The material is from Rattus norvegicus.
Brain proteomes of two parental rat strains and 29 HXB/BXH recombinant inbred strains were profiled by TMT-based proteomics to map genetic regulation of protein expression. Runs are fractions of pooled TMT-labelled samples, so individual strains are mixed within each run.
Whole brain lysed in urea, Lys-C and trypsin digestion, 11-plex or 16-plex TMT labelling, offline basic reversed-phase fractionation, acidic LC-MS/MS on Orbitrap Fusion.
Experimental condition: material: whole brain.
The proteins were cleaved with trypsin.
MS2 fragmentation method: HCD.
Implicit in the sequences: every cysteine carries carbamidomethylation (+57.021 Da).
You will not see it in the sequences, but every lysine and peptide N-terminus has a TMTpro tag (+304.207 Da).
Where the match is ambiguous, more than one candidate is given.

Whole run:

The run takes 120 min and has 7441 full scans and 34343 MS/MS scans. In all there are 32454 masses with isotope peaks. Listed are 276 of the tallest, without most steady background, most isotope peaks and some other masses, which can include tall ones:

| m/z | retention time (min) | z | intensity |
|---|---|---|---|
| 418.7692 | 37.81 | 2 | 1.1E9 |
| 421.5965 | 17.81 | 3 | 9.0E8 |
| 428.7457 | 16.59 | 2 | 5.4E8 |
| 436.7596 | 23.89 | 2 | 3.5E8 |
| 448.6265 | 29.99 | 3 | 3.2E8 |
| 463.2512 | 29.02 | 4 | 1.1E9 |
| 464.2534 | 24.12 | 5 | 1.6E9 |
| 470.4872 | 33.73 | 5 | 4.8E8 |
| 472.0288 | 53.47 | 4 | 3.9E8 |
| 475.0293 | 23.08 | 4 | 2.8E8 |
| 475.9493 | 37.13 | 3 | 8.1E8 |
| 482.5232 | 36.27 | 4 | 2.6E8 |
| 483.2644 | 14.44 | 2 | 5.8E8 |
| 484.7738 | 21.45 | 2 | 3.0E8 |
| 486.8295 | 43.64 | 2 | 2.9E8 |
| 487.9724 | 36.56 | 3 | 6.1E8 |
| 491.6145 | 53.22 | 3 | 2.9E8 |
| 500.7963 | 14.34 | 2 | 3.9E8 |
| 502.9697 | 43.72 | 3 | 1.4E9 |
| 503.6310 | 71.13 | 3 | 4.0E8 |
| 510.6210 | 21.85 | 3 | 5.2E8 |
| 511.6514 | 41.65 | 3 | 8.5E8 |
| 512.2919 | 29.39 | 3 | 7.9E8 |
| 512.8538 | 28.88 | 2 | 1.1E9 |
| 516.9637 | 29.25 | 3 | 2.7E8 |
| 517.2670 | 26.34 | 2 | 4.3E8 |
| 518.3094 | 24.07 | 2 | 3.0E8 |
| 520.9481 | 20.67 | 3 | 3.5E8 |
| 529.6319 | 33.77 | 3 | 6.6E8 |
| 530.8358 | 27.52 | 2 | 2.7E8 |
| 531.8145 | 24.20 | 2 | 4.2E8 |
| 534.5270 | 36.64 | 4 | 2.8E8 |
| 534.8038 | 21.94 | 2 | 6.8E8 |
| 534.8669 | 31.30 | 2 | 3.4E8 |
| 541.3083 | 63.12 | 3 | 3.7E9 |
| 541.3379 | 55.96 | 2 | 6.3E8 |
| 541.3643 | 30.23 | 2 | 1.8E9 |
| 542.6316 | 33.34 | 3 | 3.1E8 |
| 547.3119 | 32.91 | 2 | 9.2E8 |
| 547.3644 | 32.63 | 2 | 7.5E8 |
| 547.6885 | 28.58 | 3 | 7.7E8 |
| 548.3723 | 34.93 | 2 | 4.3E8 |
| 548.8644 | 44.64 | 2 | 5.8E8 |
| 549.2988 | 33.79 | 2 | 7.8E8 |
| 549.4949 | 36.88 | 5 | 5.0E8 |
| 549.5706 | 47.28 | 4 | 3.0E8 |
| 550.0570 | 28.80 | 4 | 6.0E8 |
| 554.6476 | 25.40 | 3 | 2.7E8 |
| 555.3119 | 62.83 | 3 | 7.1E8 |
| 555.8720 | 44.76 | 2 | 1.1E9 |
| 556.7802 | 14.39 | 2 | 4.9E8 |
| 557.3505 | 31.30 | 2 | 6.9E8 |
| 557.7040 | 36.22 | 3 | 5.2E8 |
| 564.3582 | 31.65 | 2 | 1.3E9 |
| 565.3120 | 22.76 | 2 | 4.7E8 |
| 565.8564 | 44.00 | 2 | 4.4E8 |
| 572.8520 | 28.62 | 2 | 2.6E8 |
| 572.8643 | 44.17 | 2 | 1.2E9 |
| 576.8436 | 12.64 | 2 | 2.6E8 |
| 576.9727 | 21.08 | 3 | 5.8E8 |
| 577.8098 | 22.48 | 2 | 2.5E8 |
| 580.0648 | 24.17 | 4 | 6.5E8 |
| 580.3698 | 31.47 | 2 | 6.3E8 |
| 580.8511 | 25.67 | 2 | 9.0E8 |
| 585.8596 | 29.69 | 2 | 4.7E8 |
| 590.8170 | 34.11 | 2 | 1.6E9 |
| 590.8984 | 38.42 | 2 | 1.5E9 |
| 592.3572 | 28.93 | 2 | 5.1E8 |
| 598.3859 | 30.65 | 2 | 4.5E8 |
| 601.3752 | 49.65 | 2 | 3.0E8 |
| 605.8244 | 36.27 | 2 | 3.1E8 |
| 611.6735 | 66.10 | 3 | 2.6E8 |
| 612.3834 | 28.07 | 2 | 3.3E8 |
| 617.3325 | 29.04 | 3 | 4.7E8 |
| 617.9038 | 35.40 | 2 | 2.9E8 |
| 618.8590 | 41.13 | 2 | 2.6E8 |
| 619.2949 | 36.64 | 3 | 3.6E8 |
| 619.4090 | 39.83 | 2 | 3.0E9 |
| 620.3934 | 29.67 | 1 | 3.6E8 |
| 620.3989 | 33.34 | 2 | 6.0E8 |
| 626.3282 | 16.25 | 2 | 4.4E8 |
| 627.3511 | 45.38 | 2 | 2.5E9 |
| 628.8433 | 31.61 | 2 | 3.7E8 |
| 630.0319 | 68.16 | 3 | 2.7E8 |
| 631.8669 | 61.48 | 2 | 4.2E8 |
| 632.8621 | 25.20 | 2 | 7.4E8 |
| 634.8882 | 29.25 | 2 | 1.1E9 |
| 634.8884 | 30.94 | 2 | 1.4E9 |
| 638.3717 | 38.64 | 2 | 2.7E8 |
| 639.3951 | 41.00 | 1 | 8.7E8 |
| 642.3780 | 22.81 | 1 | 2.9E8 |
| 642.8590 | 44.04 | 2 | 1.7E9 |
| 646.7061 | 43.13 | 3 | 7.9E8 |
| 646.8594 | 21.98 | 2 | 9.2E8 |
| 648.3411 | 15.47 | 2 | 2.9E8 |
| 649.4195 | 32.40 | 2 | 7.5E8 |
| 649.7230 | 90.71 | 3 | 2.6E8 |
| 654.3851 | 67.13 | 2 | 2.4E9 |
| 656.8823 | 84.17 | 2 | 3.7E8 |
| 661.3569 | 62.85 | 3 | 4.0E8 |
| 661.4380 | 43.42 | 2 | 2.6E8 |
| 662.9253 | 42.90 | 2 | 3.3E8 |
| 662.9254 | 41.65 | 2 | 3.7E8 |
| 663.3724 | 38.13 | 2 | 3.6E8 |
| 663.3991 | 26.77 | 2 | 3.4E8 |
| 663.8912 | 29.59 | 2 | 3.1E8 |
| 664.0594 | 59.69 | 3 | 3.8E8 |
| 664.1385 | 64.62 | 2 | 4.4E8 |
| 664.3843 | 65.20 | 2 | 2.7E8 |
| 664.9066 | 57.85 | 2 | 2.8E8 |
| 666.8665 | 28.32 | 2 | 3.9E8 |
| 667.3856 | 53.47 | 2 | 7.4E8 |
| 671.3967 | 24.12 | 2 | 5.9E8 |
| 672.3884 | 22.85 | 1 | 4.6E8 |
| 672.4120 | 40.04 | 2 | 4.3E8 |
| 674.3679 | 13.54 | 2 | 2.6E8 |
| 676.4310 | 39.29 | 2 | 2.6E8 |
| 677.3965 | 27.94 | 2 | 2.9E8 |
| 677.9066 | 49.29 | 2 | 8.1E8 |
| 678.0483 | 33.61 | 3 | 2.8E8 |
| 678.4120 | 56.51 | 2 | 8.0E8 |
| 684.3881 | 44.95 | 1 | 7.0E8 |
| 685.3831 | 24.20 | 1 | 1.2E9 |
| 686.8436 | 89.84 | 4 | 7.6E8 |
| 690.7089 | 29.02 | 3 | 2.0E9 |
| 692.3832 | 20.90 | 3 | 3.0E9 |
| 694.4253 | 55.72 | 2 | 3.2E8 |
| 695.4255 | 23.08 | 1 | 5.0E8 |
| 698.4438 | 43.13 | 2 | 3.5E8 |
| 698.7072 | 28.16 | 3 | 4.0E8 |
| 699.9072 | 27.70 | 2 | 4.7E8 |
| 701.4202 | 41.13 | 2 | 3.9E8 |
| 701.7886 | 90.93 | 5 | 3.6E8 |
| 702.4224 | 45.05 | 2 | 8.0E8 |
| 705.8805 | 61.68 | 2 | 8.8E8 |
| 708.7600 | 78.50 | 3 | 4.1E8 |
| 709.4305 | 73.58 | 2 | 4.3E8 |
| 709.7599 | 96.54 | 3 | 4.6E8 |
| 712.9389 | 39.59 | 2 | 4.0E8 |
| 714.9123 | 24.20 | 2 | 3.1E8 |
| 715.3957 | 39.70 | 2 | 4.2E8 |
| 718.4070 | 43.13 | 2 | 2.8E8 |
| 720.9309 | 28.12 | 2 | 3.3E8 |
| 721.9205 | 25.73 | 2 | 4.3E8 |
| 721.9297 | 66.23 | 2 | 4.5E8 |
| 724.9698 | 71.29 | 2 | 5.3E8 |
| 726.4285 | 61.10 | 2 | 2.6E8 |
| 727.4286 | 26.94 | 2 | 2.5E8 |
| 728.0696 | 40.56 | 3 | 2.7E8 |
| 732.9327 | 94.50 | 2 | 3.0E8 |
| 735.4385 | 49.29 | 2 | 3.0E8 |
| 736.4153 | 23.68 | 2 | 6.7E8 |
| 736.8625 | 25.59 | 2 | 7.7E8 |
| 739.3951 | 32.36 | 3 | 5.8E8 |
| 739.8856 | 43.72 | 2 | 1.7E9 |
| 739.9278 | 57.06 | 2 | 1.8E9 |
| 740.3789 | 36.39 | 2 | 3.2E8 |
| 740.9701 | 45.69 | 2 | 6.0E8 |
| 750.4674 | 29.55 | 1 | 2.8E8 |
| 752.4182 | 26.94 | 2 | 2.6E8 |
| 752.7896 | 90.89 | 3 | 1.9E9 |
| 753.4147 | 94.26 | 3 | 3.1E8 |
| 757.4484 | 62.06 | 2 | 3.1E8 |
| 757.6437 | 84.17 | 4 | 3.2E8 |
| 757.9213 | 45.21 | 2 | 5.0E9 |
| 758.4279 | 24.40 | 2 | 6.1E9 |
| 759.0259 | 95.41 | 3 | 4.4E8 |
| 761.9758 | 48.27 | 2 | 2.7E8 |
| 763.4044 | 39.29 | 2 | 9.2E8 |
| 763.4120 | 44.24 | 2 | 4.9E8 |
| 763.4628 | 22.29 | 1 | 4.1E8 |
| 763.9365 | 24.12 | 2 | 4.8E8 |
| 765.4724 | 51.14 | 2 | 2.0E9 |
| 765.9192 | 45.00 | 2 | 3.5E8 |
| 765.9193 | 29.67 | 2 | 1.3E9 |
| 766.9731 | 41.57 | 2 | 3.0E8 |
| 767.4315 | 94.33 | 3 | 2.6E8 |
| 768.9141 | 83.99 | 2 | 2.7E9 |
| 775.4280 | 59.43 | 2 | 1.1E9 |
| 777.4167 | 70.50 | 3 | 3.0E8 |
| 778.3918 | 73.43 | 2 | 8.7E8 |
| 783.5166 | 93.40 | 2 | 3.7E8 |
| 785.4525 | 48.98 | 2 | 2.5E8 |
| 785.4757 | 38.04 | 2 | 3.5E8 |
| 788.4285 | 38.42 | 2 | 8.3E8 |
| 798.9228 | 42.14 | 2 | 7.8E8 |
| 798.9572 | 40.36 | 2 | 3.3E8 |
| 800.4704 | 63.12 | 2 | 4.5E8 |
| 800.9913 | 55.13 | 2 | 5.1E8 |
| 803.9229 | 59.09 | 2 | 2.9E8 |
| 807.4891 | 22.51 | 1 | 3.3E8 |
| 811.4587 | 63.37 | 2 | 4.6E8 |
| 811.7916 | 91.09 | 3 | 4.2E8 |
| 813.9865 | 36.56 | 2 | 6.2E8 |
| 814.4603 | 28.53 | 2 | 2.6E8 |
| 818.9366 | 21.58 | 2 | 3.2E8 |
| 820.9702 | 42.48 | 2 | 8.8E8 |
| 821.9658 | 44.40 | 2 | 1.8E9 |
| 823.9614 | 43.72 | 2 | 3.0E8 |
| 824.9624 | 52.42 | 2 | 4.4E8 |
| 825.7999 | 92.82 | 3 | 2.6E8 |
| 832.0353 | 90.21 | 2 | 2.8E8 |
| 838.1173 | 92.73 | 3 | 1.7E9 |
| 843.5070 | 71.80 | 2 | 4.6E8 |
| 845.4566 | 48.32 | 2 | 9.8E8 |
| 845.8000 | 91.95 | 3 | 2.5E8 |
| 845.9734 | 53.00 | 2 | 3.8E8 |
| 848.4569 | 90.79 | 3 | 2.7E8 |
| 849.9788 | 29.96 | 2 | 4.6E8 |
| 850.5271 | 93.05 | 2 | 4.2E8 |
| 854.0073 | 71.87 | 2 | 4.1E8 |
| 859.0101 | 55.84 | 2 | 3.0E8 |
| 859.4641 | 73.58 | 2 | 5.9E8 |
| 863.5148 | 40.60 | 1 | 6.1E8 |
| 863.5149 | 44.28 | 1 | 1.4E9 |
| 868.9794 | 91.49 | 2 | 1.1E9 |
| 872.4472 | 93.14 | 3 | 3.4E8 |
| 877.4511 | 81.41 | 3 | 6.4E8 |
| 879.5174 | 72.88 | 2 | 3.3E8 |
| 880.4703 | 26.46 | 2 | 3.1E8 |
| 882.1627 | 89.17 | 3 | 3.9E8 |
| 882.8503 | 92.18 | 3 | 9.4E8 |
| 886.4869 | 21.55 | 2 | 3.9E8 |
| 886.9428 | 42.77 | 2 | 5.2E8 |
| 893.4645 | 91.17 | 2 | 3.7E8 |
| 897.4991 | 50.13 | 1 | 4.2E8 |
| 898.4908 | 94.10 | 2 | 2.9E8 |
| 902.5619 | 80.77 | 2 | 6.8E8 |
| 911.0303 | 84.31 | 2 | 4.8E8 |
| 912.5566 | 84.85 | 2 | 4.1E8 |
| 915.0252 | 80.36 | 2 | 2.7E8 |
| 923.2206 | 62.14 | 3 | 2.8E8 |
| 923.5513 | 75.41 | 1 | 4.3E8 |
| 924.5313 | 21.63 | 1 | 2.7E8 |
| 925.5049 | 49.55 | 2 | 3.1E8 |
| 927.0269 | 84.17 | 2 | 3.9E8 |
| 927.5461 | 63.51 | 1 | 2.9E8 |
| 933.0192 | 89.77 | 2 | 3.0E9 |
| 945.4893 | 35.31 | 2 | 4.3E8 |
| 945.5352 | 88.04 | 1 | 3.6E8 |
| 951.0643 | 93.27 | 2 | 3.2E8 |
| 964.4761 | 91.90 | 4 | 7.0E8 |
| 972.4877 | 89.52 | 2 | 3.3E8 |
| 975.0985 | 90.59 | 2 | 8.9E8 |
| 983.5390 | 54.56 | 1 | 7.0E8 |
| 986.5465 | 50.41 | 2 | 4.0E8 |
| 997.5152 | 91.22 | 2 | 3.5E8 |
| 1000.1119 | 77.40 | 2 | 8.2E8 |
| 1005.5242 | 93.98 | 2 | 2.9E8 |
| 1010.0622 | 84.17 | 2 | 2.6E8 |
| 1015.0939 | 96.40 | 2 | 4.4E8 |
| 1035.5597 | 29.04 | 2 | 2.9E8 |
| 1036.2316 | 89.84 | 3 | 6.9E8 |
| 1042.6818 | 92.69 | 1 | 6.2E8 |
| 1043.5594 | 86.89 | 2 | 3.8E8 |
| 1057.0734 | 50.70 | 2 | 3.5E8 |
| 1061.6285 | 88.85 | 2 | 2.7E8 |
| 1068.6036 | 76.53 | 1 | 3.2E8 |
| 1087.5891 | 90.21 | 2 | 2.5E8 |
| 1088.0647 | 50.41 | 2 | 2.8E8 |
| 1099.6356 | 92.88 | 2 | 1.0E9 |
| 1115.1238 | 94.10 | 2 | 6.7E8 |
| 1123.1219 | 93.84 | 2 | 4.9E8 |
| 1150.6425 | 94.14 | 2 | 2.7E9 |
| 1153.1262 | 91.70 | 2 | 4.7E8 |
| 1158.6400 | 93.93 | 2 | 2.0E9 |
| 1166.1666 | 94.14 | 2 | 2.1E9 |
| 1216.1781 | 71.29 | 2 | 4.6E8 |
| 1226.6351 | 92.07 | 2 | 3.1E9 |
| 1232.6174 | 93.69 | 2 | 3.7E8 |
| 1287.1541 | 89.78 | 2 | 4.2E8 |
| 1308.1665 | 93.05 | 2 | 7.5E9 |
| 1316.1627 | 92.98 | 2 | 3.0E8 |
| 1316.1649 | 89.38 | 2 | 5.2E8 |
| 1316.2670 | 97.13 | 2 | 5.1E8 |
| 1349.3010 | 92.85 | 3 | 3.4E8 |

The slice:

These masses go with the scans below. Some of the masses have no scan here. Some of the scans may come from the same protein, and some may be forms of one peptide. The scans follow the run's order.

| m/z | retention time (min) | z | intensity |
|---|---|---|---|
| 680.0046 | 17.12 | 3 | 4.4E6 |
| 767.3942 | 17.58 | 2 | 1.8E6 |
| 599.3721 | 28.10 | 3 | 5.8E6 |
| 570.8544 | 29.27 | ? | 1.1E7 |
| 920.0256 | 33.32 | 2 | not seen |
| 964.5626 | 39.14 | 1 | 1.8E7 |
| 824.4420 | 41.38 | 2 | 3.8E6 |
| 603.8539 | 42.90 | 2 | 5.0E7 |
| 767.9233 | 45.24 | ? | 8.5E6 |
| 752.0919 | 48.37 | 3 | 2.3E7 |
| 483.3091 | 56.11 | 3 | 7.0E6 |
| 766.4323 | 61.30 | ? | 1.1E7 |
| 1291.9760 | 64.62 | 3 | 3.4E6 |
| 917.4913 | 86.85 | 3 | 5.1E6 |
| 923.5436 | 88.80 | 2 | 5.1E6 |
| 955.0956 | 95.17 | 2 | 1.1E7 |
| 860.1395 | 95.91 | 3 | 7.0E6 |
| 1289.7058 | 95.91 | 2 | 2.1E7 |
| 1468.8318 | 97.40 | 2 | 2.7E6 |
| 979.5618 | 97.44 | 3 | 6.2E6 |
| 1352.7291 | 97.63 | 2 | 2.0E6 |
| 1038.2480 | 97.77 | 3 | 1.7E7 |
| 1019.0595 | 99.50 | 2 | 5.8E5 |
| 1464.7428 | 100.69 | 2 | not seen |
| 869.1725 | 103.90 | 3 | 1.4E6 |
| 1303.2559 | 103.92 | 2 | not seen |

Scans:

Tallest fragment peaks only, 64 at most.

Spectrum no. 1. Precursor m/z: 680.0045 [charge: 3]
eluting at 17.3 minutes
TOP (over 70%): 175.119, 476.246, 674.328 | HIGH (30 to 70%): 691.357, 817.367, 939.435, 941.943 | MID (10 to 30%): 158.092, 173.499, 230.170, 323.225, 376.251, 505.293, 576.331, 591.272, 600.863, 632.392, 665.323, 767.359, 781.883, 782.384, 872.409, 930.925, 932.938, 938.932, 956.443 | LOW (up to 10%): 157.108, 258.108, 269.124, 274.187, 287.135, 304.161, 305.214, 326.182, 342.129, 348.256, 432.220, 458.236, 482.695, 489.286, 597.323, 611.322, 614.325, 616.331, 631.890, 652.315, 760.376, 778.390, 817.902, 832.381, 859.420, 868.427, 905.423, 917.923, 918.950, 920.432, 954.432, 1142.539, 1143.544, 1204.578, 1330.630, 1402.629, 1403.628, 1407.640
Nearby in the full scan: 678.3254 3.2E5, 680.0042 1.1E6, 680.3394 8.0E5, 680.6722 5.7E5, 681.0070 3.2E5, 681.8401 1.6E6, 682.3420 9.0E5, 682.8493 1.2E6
Fragment ions:
mz,ion
175.12,y1 +R
304.16,y2 +E
476.25,y4 +AT
591.27,y5 +D
817.37,y7 +PE
674.33,y12^2+
767.36,y14^2+ +AD
376.25,b1 +A
505.29,b2 +E
576.33,b3 +A
691.36,b4 +D
778.39,b5 +S
611.32,b9^2+
781.88,b12^2+ +PED
157.11,y1-H2O
158.09,y1-NH3
287.14,y2-NH3
458.24,y4-H2O
956.44,y8-NH3
1142.54,y10-NH3
1330.63,y12-NH3
665.32,y12-H2O^2+
760.38,b5-H2O
859.42,b14-NH3^2+
348.26,a1
342.13,internal-PED
305.21,cleaved tag
782.38,b12^2+ isotope
1143.54,y10-NH3 isotope
Peptide: AEADSTSVRPEDATER, probability 0.99
From: Inverted formin 2 (Inf2, A0ABK0LVR6)

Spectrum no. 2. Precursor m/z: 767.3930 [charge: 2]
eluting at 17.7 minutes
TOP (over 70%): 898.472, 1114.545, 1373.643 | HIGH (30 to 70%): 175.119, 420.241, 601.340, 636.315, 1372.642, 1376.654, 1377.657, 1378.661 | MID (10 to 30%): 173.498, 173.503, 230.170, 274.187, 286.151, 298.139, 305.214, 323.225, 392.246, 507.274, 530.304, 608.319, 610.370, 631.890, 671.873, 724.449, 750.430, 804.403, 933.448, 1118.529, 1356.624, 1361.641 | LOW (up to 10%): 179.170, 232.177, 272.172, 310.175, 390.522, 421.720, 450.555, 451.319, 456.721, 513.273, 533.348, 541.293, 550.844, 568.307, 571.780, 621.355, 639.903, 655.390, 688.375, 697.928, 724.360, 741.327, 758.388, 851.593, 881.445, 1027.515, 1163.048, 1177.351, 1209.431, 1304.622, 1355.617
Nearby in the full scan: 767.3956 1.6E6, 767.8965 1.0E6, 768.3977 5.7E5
Fragment ions:
mz,ion
175.12,y1 +R
530.30,y5
601.34,y6 +A
898.47,y9 +PAE
1027.52,y10 +E
1114.55,y11 +S
420.24,b1 +D
507.27,b2 +S
636.32,b3 +E
804.40,b5 +PA
933.45,b6 +E
1118.53,b9 +AGG
286.15,y2-NH3
513.27,y5-NH3
881.45,y9-NH3
392.25,a1
608.32,a3
758.39,parent-H2O^2+
298.14,internal-EPA
305.21,cleaved tag
Peptide: DSEPAEAGGIQR, probability 0.99
From: Sorting nexin 9 (Snx9, A0A8I6A3C7)

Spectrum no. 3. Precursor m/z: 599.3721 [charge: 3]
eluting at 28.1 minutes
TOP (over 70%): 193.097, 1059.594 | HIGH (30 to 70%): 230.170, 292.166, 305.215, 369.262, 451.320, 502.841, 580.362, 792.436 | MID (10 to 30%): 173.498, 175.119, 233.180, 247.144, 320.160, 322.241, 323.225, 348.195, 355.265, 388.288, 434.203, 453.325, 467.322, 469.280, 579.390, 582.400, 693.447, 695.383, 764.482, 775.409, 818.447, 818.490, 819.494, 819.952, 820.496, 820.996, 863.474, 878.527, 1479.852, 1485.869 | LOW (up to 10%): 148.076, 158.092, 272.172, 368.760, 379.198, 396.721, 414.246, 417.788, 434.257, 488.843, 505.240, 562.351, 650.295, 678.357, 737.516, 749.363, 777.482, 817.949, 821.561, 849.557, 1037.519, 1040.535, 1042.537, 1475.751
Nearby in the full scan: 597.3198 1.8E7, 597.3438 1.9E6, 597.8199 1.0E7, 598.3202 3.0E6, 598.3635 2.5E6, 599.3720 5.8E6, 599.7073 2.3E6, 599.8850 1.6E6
Fragment ions:
mz,ion
175.12,y1 +R
414.25,y4 +PAA
695.38,y7 +PPS
348.20,y7^2+
792.44,y8 +P
396.72,y8^2+
863.47,y9 +A
1059.59,y11 +PV
737.52,b1 +K
369.26,b1^2+
417.79,b2^2+ +P
467.32,b3^2+ +V
502.84,b4^2+ +A
158.09,y1-NH3
678.36,y7-NH3
775.41,y8-NH3
292.17,internal-PPP
379.20,internal-PPPS
305.22,cleaved tag
Peptide: KPVAPPPSPAAR, probability 0.99
From: Centrosomal protein 170B (Cep170b, D4A1G8)

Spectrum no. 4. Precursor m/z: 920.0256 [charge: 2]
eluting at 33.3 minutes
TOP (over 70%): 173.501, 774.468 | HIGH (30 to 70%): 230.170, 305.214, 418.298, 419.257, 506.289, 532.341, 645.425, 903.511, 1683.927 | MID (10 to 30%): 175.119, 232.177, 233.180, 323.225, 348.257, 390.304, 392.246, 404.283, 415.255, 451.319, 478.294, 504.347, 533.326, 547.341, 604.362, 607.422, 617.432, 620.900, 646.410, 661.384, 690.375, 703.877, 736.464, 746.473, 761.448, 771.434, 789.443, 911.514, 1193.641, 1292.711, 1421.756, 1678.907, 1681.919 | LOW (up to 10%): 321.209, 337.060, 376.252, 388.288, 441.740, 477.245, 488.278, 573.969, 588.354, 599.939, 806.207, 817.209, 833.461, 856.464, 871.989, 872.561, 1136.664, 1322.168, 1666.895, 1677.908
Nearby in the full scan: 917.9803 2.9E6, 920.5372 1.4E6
Fragment ions:
mz,ion
451.32,y1 +K
607.42,y2 +R
736.46,y3 +E
1193.64,y7
1292.71,y8 +V
1421.76,y9 +E
418.30,b1 +L
547.34,b2 +E
646.41,b3 +V
774.47,b4 +Q
390.30,a1
746.47,a4
911.51,parent-NH3^2+
305.21,cleaved tag
Peptide: LEVQAEEERK, probability 0.99
From: Pinin (Pnn, D3ZAY8)

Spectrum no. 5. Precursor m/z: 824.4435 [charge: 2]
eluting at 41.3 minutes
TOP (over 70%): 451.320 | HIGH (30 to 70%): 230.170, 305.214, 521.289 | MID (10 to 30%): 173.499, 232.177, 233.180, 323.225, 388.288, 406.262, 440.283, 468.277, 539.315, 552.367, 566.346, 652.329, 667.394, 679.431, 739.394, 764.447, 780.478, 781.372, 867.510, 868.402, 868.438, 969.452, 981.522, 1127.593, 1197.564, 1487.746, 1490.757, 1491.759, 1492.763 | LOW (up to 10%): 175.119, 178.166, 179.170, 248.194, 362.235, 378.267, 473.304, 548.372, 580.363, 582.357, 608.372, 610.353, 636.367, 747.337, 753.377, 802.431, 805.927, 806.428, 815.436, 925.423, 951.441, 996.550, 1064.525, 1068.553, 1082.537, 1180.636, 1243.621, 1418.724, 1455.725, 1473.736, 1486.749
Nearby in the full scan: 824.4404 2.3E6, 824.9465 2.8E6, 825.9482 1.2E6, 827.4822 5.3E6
Fragment ions:
mz,ion
451.32,y1 +K
566.35,y2 +D
679.43,y3 +L
780.48,y4 +T
867.51,y5 +S
996.55,y6 +E
1127.59,y7 +M
406.26,b1 +T
521.29,b2 +D
652.33,b3 +M
781.37,b4 +E
868.40,b5 +S
969.45,b6 +T
1082.54,b7 +L
1197.56,b8 +D
951.44,b6-H2O
1064.53,b7-H2O
378.27,a1
753.38,a4
815.44,parent-H2O^2+
305.21,cleaved tag
Peptide: TDMESTLDK, probability 0.99
From: Spectrin repeat containing nuclear envelope protein 1 (Syne1, A0ABK0LEP2)

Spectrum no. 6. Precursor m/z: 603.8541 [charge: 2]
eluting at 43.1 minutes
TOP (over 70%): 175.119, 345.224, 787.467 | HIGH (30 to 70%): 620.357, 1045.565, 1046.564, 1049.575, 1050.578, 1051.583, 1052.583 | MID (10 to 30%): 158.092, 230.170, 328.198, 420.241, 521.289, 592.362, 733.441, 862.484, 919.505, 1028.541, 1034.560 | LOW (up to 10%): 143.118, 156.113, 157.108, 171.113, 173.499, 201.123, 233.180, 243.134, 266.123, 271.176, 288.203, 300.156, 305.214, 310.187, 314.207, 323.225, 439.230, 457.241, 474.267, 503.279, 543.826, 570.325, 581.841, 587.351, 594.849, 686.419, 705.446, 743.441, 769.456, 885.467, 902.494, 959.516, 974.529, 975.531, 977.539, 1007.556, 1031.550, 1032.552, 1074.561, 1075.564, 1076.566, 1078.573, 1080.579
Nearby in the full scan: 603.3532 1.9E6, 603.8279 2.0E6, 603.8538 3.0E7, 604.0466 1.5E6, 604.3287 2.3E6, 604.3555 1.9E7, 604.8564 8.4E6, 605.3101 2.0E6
Fragment ions:
mz,ion
175.12,y1 +R
288.20,y2 +L
345.22,y3 +G
474.27,y4 +E
587.35,y5 +I
686.42,y6 +V
787.47,y7 +T
420.24,b1 +D
521.29,b2 +T
620.36,b3 +V
733.44,b4 +I
862.48,b5 +E
919.51,b6 +G
157.11,y1-H2O
158.09,y1-NH3
271.18,y2-NH3
328.20,y3-NH3
457.24,y4-NH3
570.33,y5-NH3
769.46,y7-H2O
503.28,b2-H2O
592.36,a3
705.45,a4
594.85,parent-H2O^2+
143.12,internal-GL-CO
171.11,internal-GL
201.12,internal-TV
243.13,internal-IE
300.16,internal-IEG
314.21,internal-TVI
305.21,cleaved tag
Peptide: DTVIEGLR, probability 0.99
From: 1-acylglycerol-3-phosphate O-acyltransferase 3 (Predicted), isoform CRA_b (Agpat3, A6JK33)

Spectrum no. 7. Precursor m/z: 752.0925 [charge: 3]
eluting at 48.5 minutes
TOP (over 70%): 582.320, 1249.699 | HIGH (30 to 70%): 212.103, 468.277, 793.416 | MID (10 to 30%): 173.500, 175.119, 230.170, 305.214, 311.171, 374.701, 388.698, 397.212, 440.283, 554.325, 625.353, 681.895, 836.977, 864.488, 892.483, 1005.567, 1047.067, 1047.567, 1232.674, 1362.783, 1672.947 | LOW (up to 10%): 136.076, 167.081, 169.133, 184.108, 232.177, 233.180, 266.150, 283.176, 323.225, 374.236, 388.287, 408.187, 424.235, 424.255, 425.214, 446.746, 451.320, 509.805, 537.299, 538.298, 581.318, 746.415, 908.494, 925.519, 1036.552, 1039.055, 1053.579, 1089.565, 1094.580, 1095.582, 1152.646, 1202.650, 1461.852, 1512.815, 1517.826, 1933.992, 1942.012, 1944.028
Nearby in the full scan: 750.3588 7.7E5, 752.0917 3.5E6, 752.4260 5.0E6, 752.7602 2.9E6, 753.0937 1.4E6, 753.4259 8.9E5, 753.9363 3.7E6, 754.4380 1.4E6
Fragment ions:
mz,ion
175.12,y1 +R
925.52,y5
1053.58,y6 +Q
1152.65,y7 +V
1249.70,y8 +P
625.35,y8^2+
1362.78,y9 +L
681.90,y9^2+
1461.85,y10 +V
1672.95,y12 +PN
836.98,y12^2+
468.28,b1 +Y
582.32,b2 +N
793.42,b4 +PN
892.48,b5 +V
1005.57,b6 +L
908.49,y5-NH3
1036.55,y6-NH3
1232.67,y8-NH3
440.28,a1
554.33,a2
864.49,a5
746.42,parent-NH3^3+
184.11,internal-NP-CO
212.10,internal-NP
311.17,internal-PNV
424.26,internal-PNVL
425.21,internal-NPNV
136.08,immonium Y
305.21,cleaved tag
Peptide: YNPNVLPVQCTGKR, probability 0.99
From: Sodium/potassium-transporting ATPase subunit beta-1 (Atp1b1, P07340)

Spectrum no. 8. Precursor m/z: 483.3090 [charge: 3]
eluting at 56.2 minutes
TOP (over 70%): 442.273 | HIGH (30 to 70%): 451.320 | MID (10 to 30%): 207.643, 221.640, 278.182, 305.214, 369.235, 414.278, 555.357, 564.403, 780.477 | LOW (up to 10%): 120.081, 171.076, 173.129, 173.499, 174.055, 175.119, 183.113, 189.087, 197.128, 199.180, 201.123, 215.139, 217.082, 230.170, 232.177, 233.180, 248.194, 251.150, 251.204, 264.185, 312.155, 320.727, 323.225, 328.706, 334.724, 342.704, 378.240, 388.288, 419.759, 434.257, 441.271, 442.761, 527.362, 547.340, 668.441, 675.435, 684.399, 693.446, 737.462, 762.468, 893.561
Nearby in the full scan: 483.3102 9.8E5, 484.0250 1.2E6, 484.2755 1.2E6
Fragment ions:
mz,ion
451.32,y1 +K
564.40,y2 +L
693.45,y3 +E
780.48,y4 +S
893.56,y5 +L
442.27,b1 +H
221.64,b1^2+
555.36,b2 +L
278.18,b2^2+
668.44,b3 +L
334.72,b3^2+
378.24,b4^2+ +S
442.76,b5^2+ +E
675.44,y3-H2O
762.47,y4-H2O
737.46,b4-H2O
369.24,b4-H2O^2+
414.28,a1
527.36,a2
173.13,internal-LS-CO
183.11,internal-LS-H2O
189.09,internal-SE-CO
201.12,internal-LS
217.08,internal-SE
305.21,cleaved tag
Peptide: HLLSELK, probability 0.90; or HLISEIK, probability 0.05
The I/L forms fit the peaks equally well.
From: Spectrin repeat containing nuclear envelope protein 1 (Syne1, A0ABK0LEP2)

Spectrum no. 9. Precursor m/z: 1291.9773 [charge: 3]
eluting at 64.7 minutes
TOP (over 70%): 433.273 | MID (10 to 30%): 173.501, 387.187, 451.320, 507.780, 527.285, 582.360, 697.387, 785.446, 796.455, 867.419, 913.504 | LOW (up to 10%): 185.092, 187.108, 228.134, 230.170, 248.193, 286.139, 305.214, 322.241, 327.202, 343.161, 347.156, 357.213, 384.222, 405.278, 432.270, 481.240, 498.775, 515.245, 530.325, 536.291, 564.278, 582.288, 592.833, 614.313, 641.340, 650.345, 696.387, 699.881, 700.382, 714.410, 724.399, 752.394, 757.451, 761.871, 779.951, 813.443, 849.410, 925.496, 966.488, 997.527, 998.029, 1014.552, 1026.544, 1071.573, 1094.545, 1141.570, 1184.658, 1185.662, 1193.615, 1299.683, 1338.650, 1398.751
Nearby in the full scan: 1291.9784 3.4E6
Fragment ions:
mz,ion
451.32,y1 +K
582.36,y2 +M
697.39,y3 +D
796.46,y4 +V
925.50,y5 +E
1026.54,y6 +T
1141.57,y7 +D
433.27,b1 +Q
530.33,b2 +P
714.41,b4 +PS
785.45,b5 +A
913.50,b6 +Q
1014.55,b7 +T
1071.57,b8 +G
1184.66,b9 +L
1299.68,b10 +D
1398.75,b11 +V
1338.65,y9-H2O
997.53,b7-NH3
405.28,a1
757.45,a5
185.09,internal-PS
187.11,internal-VS
228.13,internal-VQ
286.14,internal-GLD
327.20,internal-VQV
343.16,internal-DVQ
357.21,internal-VVSA
387.19,internal-TGLD
481.24,internal-PPSAQ
582.29,internal-PPSAQT
305.21,cleaved tag
1185.66,b9 isotope
Peptide: QPPSAQTGLDVQVVSAAGDSGTM(ox)SQDTEVDMK, probability 0.90
From: Amino acid transporter heavy chain SLC3A2 (Slc3a2, A0A0H2UHQ0)

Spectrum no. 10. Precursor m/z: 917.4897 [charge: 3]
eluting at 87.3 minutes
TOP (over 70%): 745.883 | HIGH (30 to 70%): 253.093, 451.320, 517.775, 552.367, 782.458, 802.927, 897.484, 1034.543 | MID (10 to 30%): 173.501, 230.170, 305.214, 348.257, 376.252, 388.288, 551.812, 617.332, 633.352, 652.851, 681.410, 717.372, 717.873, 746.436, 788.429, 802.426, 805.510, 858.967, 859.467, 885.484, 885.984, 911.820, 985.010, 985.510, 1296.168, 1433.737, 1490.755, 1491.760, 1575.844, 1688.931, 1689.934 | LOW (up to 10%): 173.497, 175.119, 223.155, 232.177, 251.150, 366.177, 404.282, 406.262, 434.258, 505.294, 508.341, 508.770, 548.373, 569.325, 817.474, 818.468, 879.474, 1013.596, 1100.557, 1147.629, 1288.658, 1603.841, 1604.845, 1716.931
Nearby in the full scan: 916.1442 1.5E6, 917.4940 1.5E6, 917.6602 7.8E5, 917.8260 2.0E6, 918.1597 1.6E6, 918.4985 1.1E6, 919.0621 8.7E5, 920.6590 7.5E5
Fragment ions:
mz,ion
451.32,y1 +K
552.37,y2 +T
681.41,y3 +E
782.46,y4 +T
897.48,y5 +D
1034.54,y6 +H
517.78,y6^2+
1147.63,y7 +I
434.26,b1 +E
818.47,b4 +RVE
551.81,b7^2+ +AVN
617.33,b8^2+ +M
652.85,b9^2+ +A
1433.74,b10 +E
717.37,b10^2+
1490.76,b11 +G
745.88,b11^2+
1603.84,b12 +I
802.43,b12^2+
1716.93,b13 +I
858.97,b13^2+
985.01,b15^2+ +HD
879.47,y5-H2O
508.77,y6-H2O^2+
406.26,a1
1575.84,a12
1688.93,a13
911.82,parent-NH3^3+
223.16,internal-IH-CO
251.15,internal-IH
253.09,internal-HD
366.18,internal-IHD
305.21,cleaved tag
717.87,b10^2+ isotope
802.93,b12^2+ isotope
859.47,b13^2+ isotope
985.51,b15^2+ isotope
1491.76,b11 isotope
1604.85,b12 isotope
1689.93,a13 isotope
Peptide: ERVEAVNMAEGIIHDTETK, probability 0.99
From: Stress-70 protein, mitochondrial (Hspa9, P48721)

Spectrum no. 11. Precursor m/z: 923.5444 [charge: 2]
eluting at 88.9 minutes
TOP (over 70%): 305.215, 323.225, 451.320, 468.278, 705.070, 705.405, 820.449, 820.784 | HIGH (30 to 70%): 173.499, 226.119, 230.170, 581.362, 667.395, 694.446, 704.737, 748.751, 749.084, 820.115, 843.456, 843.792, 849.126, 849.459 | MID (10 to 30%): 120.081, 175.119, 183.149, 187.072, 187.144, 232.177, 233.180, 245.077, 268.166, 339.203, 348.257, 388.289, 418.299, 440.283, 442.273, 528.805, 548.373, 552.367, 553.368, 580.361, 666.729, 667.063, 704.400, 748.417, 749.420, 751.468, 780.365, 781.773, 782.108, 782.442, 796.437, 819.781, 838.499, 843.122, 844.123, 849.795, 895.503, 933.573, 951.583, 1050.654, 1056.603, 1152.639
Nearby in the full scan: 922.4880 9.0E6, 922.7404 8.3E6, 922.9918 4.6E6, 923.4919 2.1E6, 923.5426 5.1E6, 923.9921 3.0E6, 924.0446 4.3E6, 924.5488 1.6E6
Fragment ions:
mz,ion
451.32,y1 +K
580.36,y2 +E
667.40,y3 +S
796.44,y4 +E
895.50,y5 +V
1152.64,y8 +GSI
468.28,b1 +Y
581.36,b2 +I
694.45,b3 +L
751.47,b4 +G
838.50,b5 +S
951.58,b6 +I
1050.65,b7 +V
933.57,b6-H2O
440.28,a1
553.37,a2
305.22,cleaved tag
Peptide: YILGSIVESEK, probability 0.99
From: Rho guanine nucleotide exchange factor 10 (Arhgef10, A6IWD5)

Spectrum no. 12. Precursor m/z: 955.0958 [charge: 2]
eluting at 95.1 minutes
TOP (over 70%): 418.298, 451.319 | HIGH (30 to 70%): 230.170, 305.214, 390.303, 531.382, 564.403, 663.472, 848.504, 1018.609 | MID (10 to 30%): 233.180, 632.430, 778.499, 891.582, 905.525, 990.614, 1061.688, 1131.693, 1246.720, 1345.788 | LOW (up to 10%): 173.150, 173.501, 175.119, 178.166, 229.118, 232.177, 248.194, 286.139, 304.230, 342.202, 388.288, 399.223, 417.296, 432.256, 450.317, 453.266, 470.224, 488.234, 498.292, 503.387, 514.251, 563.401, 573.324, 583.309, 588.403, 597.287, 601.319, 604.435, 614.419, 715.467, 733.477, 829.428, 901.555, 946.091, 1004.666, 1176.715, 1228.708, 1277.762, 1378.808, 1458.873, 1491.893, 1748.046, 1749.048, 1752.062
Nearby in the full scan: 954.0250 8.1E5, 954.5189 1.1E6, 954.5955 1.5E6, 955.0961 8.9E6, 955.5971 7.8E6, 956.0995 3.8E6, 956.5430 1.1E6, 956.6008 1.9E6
Fragment ions:
mz,ion
451.32,y1 +K
564.40,y2 +I
663.47,y3 +V
778.50,y4 +D
891.58,y5 +I
1004.67,y6 +L
1061.69,y7 +G
1176.72,y8 +D
1277.76,y9 +T
1378.81,y10 +T
1491.89,y11 +L
418.30,b1 +I
531.38,b2 +L
632.43,b3 +T
733.48,b4 +T
848.50,b5 +D
905.53,b6 +G
1018.61,b7 +L
1131.69,b8 +I
1246.72,b9 +D
1345.79,b10 +V
1458.87,b11 +I
614.42,b3-H2O
715.47,b4-H2O
1228.71,b9-H2O
390.30,a1
503.39,a2
604.44,a3
990.61,a7
946.09,parent-H2O^2+
229.12,internal-ID
286.14,internal-DGL
342.20,internal-LID
399.22,internal-DGLI
305.21,cleaved tag
Peptide: ILTTDGLIDVIK, probability 0.99
From: Mitochondrial ribosomal protein S21 (Predicted), isoform CRA_a (Mrps21, F7FNX8)

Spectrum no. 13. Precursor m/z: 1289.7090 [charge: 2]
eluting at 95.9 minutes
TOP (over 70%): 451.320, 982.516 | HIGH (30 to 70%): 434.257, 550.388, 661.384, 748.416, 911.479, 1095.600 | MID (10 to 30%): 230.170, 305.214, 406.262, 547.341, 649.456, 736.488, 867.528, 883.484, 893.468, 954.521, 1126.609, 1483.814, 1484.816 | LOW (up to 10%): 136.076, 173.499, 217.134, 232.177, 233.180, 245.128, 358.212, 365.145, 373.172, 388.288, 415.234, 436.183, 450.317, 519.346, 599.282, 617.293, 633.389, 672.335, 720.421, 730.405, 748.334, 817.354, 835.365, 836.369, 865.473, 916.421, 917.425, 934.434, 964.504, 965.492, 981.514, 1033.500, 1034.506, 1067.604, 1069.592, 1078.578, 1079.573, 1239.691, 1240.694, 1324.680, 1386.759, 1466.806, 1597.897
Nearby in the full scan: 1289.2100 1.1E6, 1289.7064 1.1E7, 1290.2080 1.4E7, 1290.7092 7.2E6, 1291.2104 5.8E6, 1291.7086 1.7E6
Fragment ions:
mz,ion
451.32,y1 +K
550.39,y2 +V
649.46,y3 +V
736.49,y4 +S
867.53,y5 +M
1069.59,y7 +SD
1126.61,y8 +G
1239.69,y9 +L
1386.76,y10 +F
1483.81,y11 +P
434.26,b1 +E
547.34,b2 +L
661.38,b3 +N
748.42,b4 +S
911.48,b5 +Y
982.52,b6 +A
1095.60,b7 +I
730.41,b4-H2O
893.47,b5-H2O
964.50,b6-H2O
965.49,b6-NH3
1078.58,b7-NH3
406.26,a1
519.35,a2
633.39,a3
720.42,a4
883.48,a5
954.52,a6
1067.60,a7
217.13,internal-PF-CO
245.13,internal-PF
358.21,internal-IPF
365.15,internal-NSY
373.17,internal-LGSD
415.23,internal-PFLG
436.18,internal-NSYA
617.29,internal-PFLGSD
136.08,immonium Y
305.21,cleaved tag
1079.57,b7-NH3 isotope
1240.69,y9 isotope
1484.82,y11 isotope
Peptide: ELNSYAIPFLGSDMSVVK, probability 0.99
From: Saccharopine dehydrogenase-like oxidoreductase (Sccpdh, Q6AY30)

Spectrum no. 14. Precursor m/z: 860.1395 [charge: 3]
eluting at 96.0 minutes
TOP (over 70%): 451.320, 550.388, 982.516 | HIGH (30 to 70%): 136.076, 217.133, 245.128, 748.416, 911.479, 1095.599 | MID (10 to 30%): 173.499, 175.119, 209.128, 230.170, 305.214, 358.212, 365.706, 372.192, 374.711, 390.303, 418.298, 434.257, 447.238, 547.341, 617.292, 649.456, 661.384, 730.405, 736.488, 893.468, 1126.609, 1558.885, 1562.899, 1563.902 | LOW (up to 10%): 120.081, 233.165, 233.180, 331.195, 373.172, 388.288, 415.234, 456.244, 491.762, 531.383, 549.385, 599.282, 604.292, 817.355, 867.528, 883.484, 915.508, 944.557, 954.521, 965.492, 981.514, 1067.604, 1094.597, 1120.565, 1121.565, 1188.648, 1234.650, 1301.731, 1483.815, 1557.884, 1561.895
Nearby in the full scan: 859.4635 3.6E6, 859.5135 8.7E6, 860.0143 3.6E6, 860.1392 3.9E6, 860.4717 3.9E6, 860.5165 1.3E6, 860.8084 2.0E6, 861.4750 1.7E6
Same neutral mass as scan 13, in a different charge state and at about the same time. The peaks in common include scan 13's b7, y1, y2, y3, y4, y5, y8 and y11.
Fragment ions:
mz,ion
451.32,y1 +K
550.39,y2 +V
649.46,y3 +V
736.49,y4 +S
867.53,y5 +M
1126.61,y8 +GSD
1483.82,y11 +PFL
434.26,b1 +E
547.34,b2 +L
661.38,b3 +N
748.42,b4 +S
911.48,b5 +Y
982.52,b6 +A
1095.60,b7 +I
730.41,b4-H2O
893.47,b5-H2O
965.49,b6-NH3
883.48,a5
954.52,a6
1067.60,a7
217.13,internal-PF-CO
245.13,internal-PF
358.21,internal-IPF
373.17,internal-LGSD
415.23,internal-PFLG
617.29,internal-PFLGSD
120.08,immonium F
136.08,immonium Y
305.21,cleaved tag
Peptide: ELNSYAIPFLGSDMSVVK, probability 0.99
From: Saccharopine dehydrogenase-like oxidoreductase (Sccpdh, Q6AY30)

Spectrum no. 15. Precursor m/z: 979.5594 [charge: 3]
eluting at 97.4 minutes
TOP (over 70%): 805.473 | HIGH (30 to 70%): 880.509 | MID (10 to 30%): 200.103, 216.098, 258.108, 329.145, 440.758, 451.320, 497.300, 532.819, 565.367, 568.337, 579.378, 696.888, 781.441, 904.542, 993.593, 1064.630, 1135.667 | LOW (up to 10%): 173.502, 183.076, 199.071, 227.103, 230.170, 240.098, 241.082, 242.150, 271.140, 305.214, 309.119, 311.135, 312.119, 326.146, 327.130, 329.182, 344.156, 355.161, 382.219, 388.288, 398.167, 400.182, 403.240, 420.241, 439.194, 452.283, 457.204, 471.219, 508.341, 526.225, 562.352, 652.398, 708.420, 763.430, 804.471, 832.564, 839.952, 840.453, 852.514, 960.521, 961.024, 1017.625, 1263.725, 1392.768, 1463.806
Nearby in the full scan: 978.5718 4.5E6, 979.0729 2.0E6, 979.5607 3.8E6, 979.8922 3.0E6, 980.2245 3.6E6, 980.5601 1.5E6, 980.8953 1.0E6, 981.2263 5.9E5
Fragment ions:
mz,ion
451.32,y1 +K
579.38,y2 +Q
708.42,y3 +E
805.47,y4 +P
403.24,y4^2+
904.54,y5 +V
1017.63,y6 +L
452.28,b1 +F
565.37,b2 +L
652.40,b3 +S
781.44,b4 +E
880.51,b5 +V
993.59,b6 +L
1064.63,b7 +A
1135.67,b8 +A
1263.73,b9 +Q
1392.77,b10 +E
1463.81,b11 +A
562.35,y2-NH3
763.43,b4-H2O
852.51,a5
200.10,internal-AQ
216.10,internal-QS
227.10,internal-PE
240.10,internal-QE-H2O
242.15,internal-QL
258.11,internal-QE
271.14,internal-AAQ
311.14,internal-AQE-H2O
326.15,internal-QSQ-H2O
329.15,internal-AQE
329.18,internal-SQL
344.16,internal-QSQ
355.16,internal-PEQ
400.18,internal-AAQE
457.20,internal-QEAQ
305.21,cleaved tag
Peptide: FLSEVLAAQEAQSQLLVPEQK, probability 0.99
From: Inositol polyphosphate 5-phosphatase OCRL (Ocrl, D3ZGS3)

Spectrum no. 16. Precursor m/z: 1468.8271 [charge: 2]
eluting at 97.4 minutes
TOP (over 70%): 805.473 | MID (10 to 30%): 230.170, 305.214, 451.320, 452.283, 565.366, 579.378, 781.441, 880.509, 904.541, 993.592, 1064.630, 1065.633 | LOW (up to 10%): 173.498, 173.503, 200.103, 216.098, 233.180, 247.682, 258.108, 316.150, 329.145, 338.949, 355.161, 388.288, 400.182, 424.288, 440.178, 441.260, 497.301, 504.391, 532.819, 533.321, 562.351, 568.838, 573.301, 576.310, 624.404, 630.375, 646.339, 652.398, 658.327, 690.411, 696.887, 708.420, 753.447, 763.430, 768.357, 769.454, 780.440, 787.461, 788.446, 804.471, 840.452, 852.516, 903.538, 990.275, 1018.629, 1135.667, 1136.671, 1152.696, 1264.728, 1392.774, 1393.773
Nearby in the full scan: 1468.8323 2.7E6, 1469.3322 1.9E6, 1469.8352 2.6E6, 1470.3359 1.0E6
The same neutral mass as scan 15, in a different charge state and at about the same time. Recurring here: that scan's b7, b8, b10, y1, y2, y3, y4 and y5.
Fragment ions:
mz,ion
451.32,y1 +K
579.38,y2 +Q
708.42,y3 +E
805.47,y4 +P
904.54,y5 +V
452.28,b1 +F
565.37,b2 +L
652.40,b3 +S
781.44,b4 +E
880.51,b5 +V
993.59,b6 +L
1064.63,b7 +A
1135.67,b8 +A
1392.77,b10 +QE
562.35,y2-NH3
690.41,y3-H2O
787.46,y4-H2O
788.45,y4-NH3
763.43,b4-H2O
424.29,a1
624.40,a3
753.45,a4
852.52,a5
200.10,internal-AQ
216.10,internal-QS
258.11,internal-QE
316.15,internal-SEV
329.15,internal-AQE
355.16,internal-PEQ
400.18,internal-AAQE
305.21,cleaved tag
1065.63,b7 isotope
1136.67,b8 isotope
Peptide: FLSEVLAAQEAQSQLLVPEQK, probability 0.99
From: Inositol polyphosphate 5-phosphatase OCRL (Ocrl, D3ZGS3)

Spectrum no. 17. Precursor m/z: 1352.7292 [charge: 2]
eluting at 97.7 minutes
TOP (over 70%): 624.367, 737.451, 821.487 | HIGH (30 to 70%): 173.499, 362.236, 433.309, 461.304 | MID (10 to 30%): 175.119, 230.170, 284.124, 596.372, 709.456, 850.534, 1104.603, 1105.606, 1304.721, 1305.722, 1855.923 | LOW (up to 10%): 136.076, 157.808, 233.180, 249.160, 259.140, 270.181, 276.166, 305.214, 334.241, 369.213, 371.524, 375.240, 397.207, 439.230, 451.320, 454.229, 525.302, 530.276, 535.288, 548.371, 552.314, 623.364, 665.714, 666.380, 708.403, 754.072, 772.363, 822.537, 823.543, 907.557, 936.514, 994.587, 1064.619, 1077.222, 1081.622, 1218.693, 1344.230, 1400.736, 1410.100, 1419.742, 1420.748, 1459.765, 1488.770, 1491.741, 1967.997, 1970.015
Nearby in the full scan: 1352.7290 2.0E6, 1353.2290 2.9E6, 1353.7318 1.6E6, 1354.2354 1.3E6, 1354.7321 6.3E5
Fragment ions:
mz,ion
175.12,y1 +R
276.17,y2 +T
439.23,y3 +Y
552.31,y4 +L
708.40,y6 +GV
821.49,y7 +L
936.51,y8 +D
1104.60,y10 +PA
1304.72,y12 +SI
1419.74,y13 +D
1968.00,y19
362.24,b1 +G
461.30,b2 +V
624.37,b3 +Y
737.45,b4 +I
850.53,b5 +I
907.56,b6 +G
994.59,b7 +S
1081.62,b8 +S
1400.74,b11 +GFD
259.14,y2-NH3
535.29,y4-NH3
334.24,a1
433.31,a2
596.37,a3
709.46,a4
822.54,a5
270.18,internal-LGV
284.12,internal-PAD
369.21,internal-SIPA
397.21,internal-IPAD
454.23,internal-PADLG
136.08,immonium Y
305.21,cleaved tag
823.54,a5 isotope
1105.61,y10 isotope
1305.72,y12 isotope
1420.75,y13 isotope
Peptide: GVYIIGSSGFDSIPADLGVLYTR, probability 0.99
From: Saccharopine dehydrogenase-like oxidoreductase (Sccpdh, Q6AY30)

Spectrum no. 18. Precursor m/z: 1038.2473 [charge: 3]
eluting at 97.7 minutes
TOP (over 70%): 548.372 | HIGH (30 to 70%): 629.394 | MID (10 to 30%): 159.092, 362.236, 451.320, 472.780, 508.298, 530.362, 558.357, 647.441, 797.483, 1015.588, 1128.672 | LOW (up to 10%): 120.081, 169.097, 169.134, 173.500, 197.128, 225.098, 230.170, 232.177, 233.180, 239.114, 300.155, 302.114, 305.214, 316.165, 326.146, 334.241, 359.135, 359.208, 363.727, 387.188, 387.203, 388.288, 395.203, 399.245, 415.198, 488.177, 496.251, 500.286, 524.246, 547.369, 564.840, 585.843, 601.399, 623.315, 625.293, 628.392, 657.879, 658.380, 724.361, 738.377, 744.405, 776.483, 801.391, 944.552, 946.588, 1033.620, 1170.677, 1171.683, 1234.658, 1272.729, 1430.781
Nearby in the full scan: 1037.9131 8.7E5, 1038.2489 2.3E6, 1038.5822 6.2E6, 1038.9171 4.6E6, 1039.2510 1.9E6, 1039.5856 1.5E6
Fragment ions:
mz,ion
451.32,y1 +K
548.37,y2 +P
647.44,y3 +V
776.48,y4 +E
946.59,y6 +GL
1033.62,y7 +S
1170.68,y8 +H
585.84,y8^2+
362.24,b1 +G
558.36,b3 +PV
629.39,b4 +A
797.48,b6 +PA
944.55,b7 +F
1015.59,b8 +A
1128.67,b9 +L
334.24,a1
530.36,a3
601.40,a4
169.10,internal-AP
169.13,internal-PV-CO
197.13,internal-PV
225.10,internal-HS
239.11,internal-TH
300.16,internal-GEL
302.11,internal-WD
316.17,internal-PAF
326.15,internal-THS
359.14,internal-WDG
387.19,internal-SGLE
387.20,internal-APAF
395.20,internal-HSGL
415.20,internal-LWD
488.18,internal-WDGE
500.29,internal-PAFAL
120.08,immonium F
159.09,immonium W
305.21,cleaved tag
1171.68,y8 isotope
Peptide: GPVAPAFALWDGELLTHSGLEVPK, probability 0.99
From: SPRY domain-containing protein 4 (Spryd4, Q4FZT8)

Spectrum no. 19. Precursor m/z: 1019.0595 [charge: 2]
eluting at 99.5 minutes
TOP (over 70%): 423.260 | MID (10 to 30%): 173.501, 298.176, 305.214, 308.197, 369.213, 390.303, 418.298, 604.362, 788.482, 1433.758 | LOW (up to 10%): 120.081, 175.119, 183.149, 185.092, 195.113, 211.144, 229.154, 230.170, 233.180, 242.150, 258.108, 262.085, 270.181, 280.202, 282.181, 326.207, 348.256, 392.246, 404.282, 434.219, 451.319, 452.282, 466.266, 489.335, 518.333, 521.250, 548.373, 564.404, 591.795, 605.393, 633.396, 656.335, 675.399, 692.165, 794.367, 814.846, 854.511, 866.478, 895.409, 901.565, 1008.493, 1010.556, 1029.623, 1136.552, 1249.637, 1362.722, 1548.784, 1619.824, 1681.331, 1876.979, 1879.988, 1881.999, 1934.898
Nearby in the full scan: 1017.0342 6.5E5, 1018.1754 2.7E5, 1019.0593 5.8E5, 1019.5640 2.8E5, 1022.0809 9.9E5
Fragment ions:
mz,ion
175.12,y1 +R
434.22,y3 +CV
521.25,y4 +S
794.37,y6 +CI
895.41,y7 +T
1008.49,y8 +L
1136.55,y9 +Q
1249.64,y10 +L
1362.72,y11 +L
1433.76,y12 +A
1548.78,y13 +D
1619.82,y14 +A
418.30,b1 +I
489.34,b2 +A
604.36,b3 +D
675.40,b4 +A
788.48,b5 +L
901.57,b6 +L
1029.62,b7 +Q
390.30,a1
1010.56,parent-NH3^2+
258.11,internal-ADA
305.21,cleaved tag
Peptide: IADALLQLTCISCVR, probability 0.99
From: Inverted formin 2 (Inf2, A0ABK0LVR6)

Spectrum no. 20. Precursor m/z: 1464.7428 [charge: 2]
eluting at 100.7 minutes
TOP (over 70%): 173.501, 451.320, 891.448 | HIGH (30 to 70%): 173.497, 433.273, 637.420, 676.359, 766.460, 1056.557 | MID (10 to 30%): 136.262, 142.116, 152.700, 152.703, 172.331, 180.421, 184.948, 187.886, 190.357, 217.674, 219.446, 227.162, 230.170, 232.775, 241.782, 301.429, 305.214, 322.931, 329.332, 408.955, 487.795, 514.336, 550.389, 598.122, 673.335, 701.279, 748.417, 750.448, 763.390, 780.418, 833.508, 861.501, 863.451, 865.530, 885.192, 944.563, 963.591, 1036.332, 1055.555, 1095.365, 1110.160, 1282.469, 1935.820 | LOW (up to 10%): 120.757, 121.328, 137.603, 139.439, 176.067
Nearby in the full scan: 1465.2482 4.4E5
Fragment ions:
mz,ion
451.32,y1 +K
550.39,y2 +V
637.42,y3 +S
766.46,y4 +E
865.53,y5 +V
433.27,b1 +Q
676.36,b3 +QD
763.39,b4 +S
891.45,b5 +Q
863.45,a5
701.28,internal-PEEVMD
305.21,cleaved tag
Peptide: QQDSQPEEVMDVLEMVESVK, probability 0.90
From: Pinin (Pnn, D3ZAY8)

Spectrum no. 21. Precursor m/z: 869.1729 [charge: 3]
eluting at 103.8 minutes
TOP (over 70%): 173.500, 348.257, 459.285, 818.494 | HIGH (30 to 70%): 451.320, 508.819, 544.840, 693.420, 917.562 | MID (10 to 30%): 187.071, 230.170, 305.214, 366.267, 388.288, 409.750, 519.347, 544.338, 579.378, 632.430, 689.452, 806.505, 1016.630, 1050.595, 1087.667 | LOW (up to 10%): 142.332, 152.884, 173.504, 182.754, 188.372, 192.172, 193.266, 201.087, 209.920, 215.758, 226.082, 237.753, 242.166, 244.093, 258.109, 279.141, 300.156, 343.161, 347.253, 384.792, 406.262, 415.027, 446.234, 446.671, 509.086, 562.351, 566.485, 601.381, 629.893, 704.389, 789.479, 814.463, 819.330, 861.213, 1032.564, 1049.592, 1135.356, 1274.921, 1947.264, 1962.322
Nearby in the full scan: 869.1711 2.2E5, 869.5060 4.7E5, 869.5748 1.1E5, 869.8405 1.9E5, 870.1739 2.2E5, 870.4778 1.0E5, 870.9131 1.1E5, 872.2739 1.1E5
Fragment ions:
mz,ion
451.32,y1 +K
579.38,y2 +Q
693.42,y3 +N
806.51,y4 +L
1049.59,y6 +NE
406.26,b1 +T
519.35,b2 +L
632.43,b3 +L
689.45,b4 +G
818.49,b5 +E
917.56,b6 +V
1016.63,b7 +V
1087.67,b8 +A
562.35,y2-NH3
789.48,y4-NH3
1032.56,y6-NH3
258.11,internal-GEA
300.16,internal-LGE
343.16,internal-VNE
305.21,cleaved tag
Peptide: TLLGEVVALGEAVNELNQK, probability 0.99
From: Spectrin repeat containing nuclear envelope protein 1 (Syne1, A0ABK0LEP2)

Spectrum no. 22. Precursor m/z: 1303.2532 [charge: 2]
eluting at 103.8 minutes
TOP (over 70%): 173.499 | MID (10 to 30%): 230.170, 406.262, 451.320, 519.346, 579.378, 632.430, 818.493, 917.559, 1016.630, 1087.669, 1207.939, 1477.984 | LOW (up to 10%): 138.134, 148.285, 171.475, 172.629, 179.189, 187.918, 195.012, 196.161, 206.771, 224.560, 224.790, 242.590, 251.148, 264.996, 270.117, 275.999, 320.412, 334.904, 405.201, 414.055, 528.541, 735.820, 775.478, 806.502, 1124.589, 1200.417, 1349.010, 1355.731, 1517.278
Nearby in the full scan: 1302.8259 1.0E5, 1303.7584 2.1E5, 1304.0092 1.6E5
Same neutral mass as scan 21, in a different charge state and at about the same time. The peaks in common include that scan's b3, b5, b6, b7, b8, y1, y2 and y4.
Fragment ions:
mz,ion
451.32,y1 +K
579.38,y2 +Q
806.50,y4 +LN
406.26,b1 +T
519.35,b2 +L
632.43,b3 +L
818.49,b5 +GE
917.56,b6 +V
1016.63,b7 +V
1087.67,b8 +A
Peptide: TLLGEVVALGEAVNELNQK, probability 0.99
From: Spectrin repeat containing nuclear envelope protein 1 (Syne1, A0ABK0LEP2)

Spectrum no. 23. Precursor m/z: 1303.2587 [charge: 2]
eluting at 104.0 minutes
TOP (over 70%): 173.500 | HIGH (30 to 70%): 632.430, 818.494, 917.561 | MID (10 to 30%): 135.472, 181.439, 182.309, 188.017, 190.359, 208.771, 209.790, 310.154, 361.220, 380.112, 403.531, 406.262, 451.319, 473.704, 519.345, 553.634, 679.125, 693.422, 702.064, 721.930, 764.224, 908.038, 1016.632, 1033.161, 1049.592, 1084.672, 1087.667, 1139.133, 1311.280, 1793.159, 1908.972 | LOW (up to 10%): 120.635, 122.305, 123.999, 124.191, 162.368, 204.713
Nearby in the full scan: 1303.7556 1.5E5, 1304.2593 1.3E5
Same neutral mass as scan 21, at another charge and at about the same time. Recurring here: that scan's b3, b5, b6, b7, b8, y1, y3 and y6.
Fragment ions:
mz,ion
451.32,y1 +K
693.42,y3 +NQ
1049.59,y6 +NEL
406.26,b1 +T
519.35,b2 +L
632.43,b3 +L
818.49,b5 +GE
917.56,b6 +V
1016.63,b7 +V
1087.67,b8 +A
Peptide: TLLGEVVALGEAVNELNQK, probability 0.99
From: Spectrin repeat containing nuclear envelope protein 1 (Syne1, A0ABK0LEP2)

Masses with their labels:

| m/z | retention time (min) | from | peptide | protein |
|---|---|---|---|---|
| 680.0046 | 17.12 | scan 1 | AEADSTSVRPEDATER | Inf2 |
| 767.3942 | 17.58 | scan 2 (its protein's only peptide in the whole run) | DSEPAEAGGIQR | Snx9 (rests on one peptide) |
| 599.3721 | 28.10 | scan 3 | KPVAPPPSPAAR | Cep170b |
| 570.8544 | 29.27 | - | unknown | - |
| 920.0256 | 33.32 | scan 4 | LEVQAEEERK | Pnn |
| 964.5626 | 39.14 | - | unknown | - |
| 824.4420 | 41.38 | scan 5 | TDMESTLDK | Syne1 |
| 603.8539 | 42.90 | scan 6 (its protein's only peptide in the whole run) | DTVIEGLR | Agpat3 (rests on one peptide) |
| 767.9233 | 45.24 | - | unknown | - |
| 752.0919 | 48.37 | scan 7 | YNPNVLPVQCTGKR | Atp1b1 |
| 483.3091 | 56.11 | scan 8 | HLLSELK | Syne1 |
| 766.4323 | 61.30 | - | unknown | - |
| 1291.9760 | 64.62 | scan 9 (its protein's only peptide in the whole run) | QPPSAQTGLDVQVVSAAGDSGTM(ox)SQDTEVDMK | Slc3a2 (rests on one peptide) |
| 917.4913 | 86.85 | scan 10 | ERVEAVNMAEGIIHDTETK | Hspa9 |
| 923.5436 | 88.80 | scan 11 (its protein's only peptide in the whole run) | YILGSIVESEK | Arhgef10 (rests on one peptide) |
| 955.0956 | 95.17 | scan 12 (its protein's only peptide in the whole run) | ILTTDGLIDVIK | Mrps21 (rests on one peptide) |
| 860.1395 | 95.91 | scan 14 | ELNSYAIPFLGSDMSVVK | Sccpdh |
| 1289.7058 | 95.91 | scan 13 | ELNSYAIPFLGSDMSVVK | Sccpdh |
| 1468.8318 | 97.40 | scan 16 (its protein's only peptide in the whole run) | FLSEVLAAQEAQSQLLVPEQK | Ocrl (rests on one peptide) |
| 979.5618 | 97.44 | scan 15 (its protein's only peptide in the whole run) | FLSEVLAAQEAQSQLLVPEQK | Ocrl (rests on one peptide) |
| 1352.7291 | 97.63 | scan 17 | GVYIIGSSGFDSIPADLGVLYTR | Sccpdh |
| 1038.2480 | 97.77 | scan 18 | GPVAPAFALWDGELLTHSGLEVPK | Spryd4 |
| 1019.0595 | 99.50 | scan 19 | IADALLQLTCISCVR | Inf2 |
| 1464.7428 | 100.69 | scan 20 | QQDSQPEEVMDVLEMVESVK | Pnn |
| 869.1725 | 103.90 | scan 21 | TLLGEVVALGEAVNELNQK | Syne1 |
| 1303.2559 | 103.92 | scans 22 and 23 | TLLGEVVALGEAVNELNQK | Syne1 |

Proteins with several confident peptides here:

- Scans 1 and 19: 2 peptides of Inverted formin 2 (Inf2, A0ABK0LVR6). These scans cover residues 117-131 and 1183-1198 of its 1286 residues.
- Scans 4 and 20: 2 peptides of Pinin (Pnn, D3ZAY8). These scans cover residues 177-186 and 377-396 of its 729 residues.
- Scans 5, 8, 21, 22 and 23: 3 peptides of Spectrin repeat containing nuclear envelope protein 1 (Syne1, A0ABK0LEP2). These scans cover residues 2139-2145, 2157-2165 and 4706-4724 of its 8820 residues.
- Scans 13, 14 and 17: 2 peptides of Saccharopine dehydrogenase-like oxidoreductase (Sccpdh, Q6AY30). These scans cover residues 145-167 and 240-257 of its 429 residues.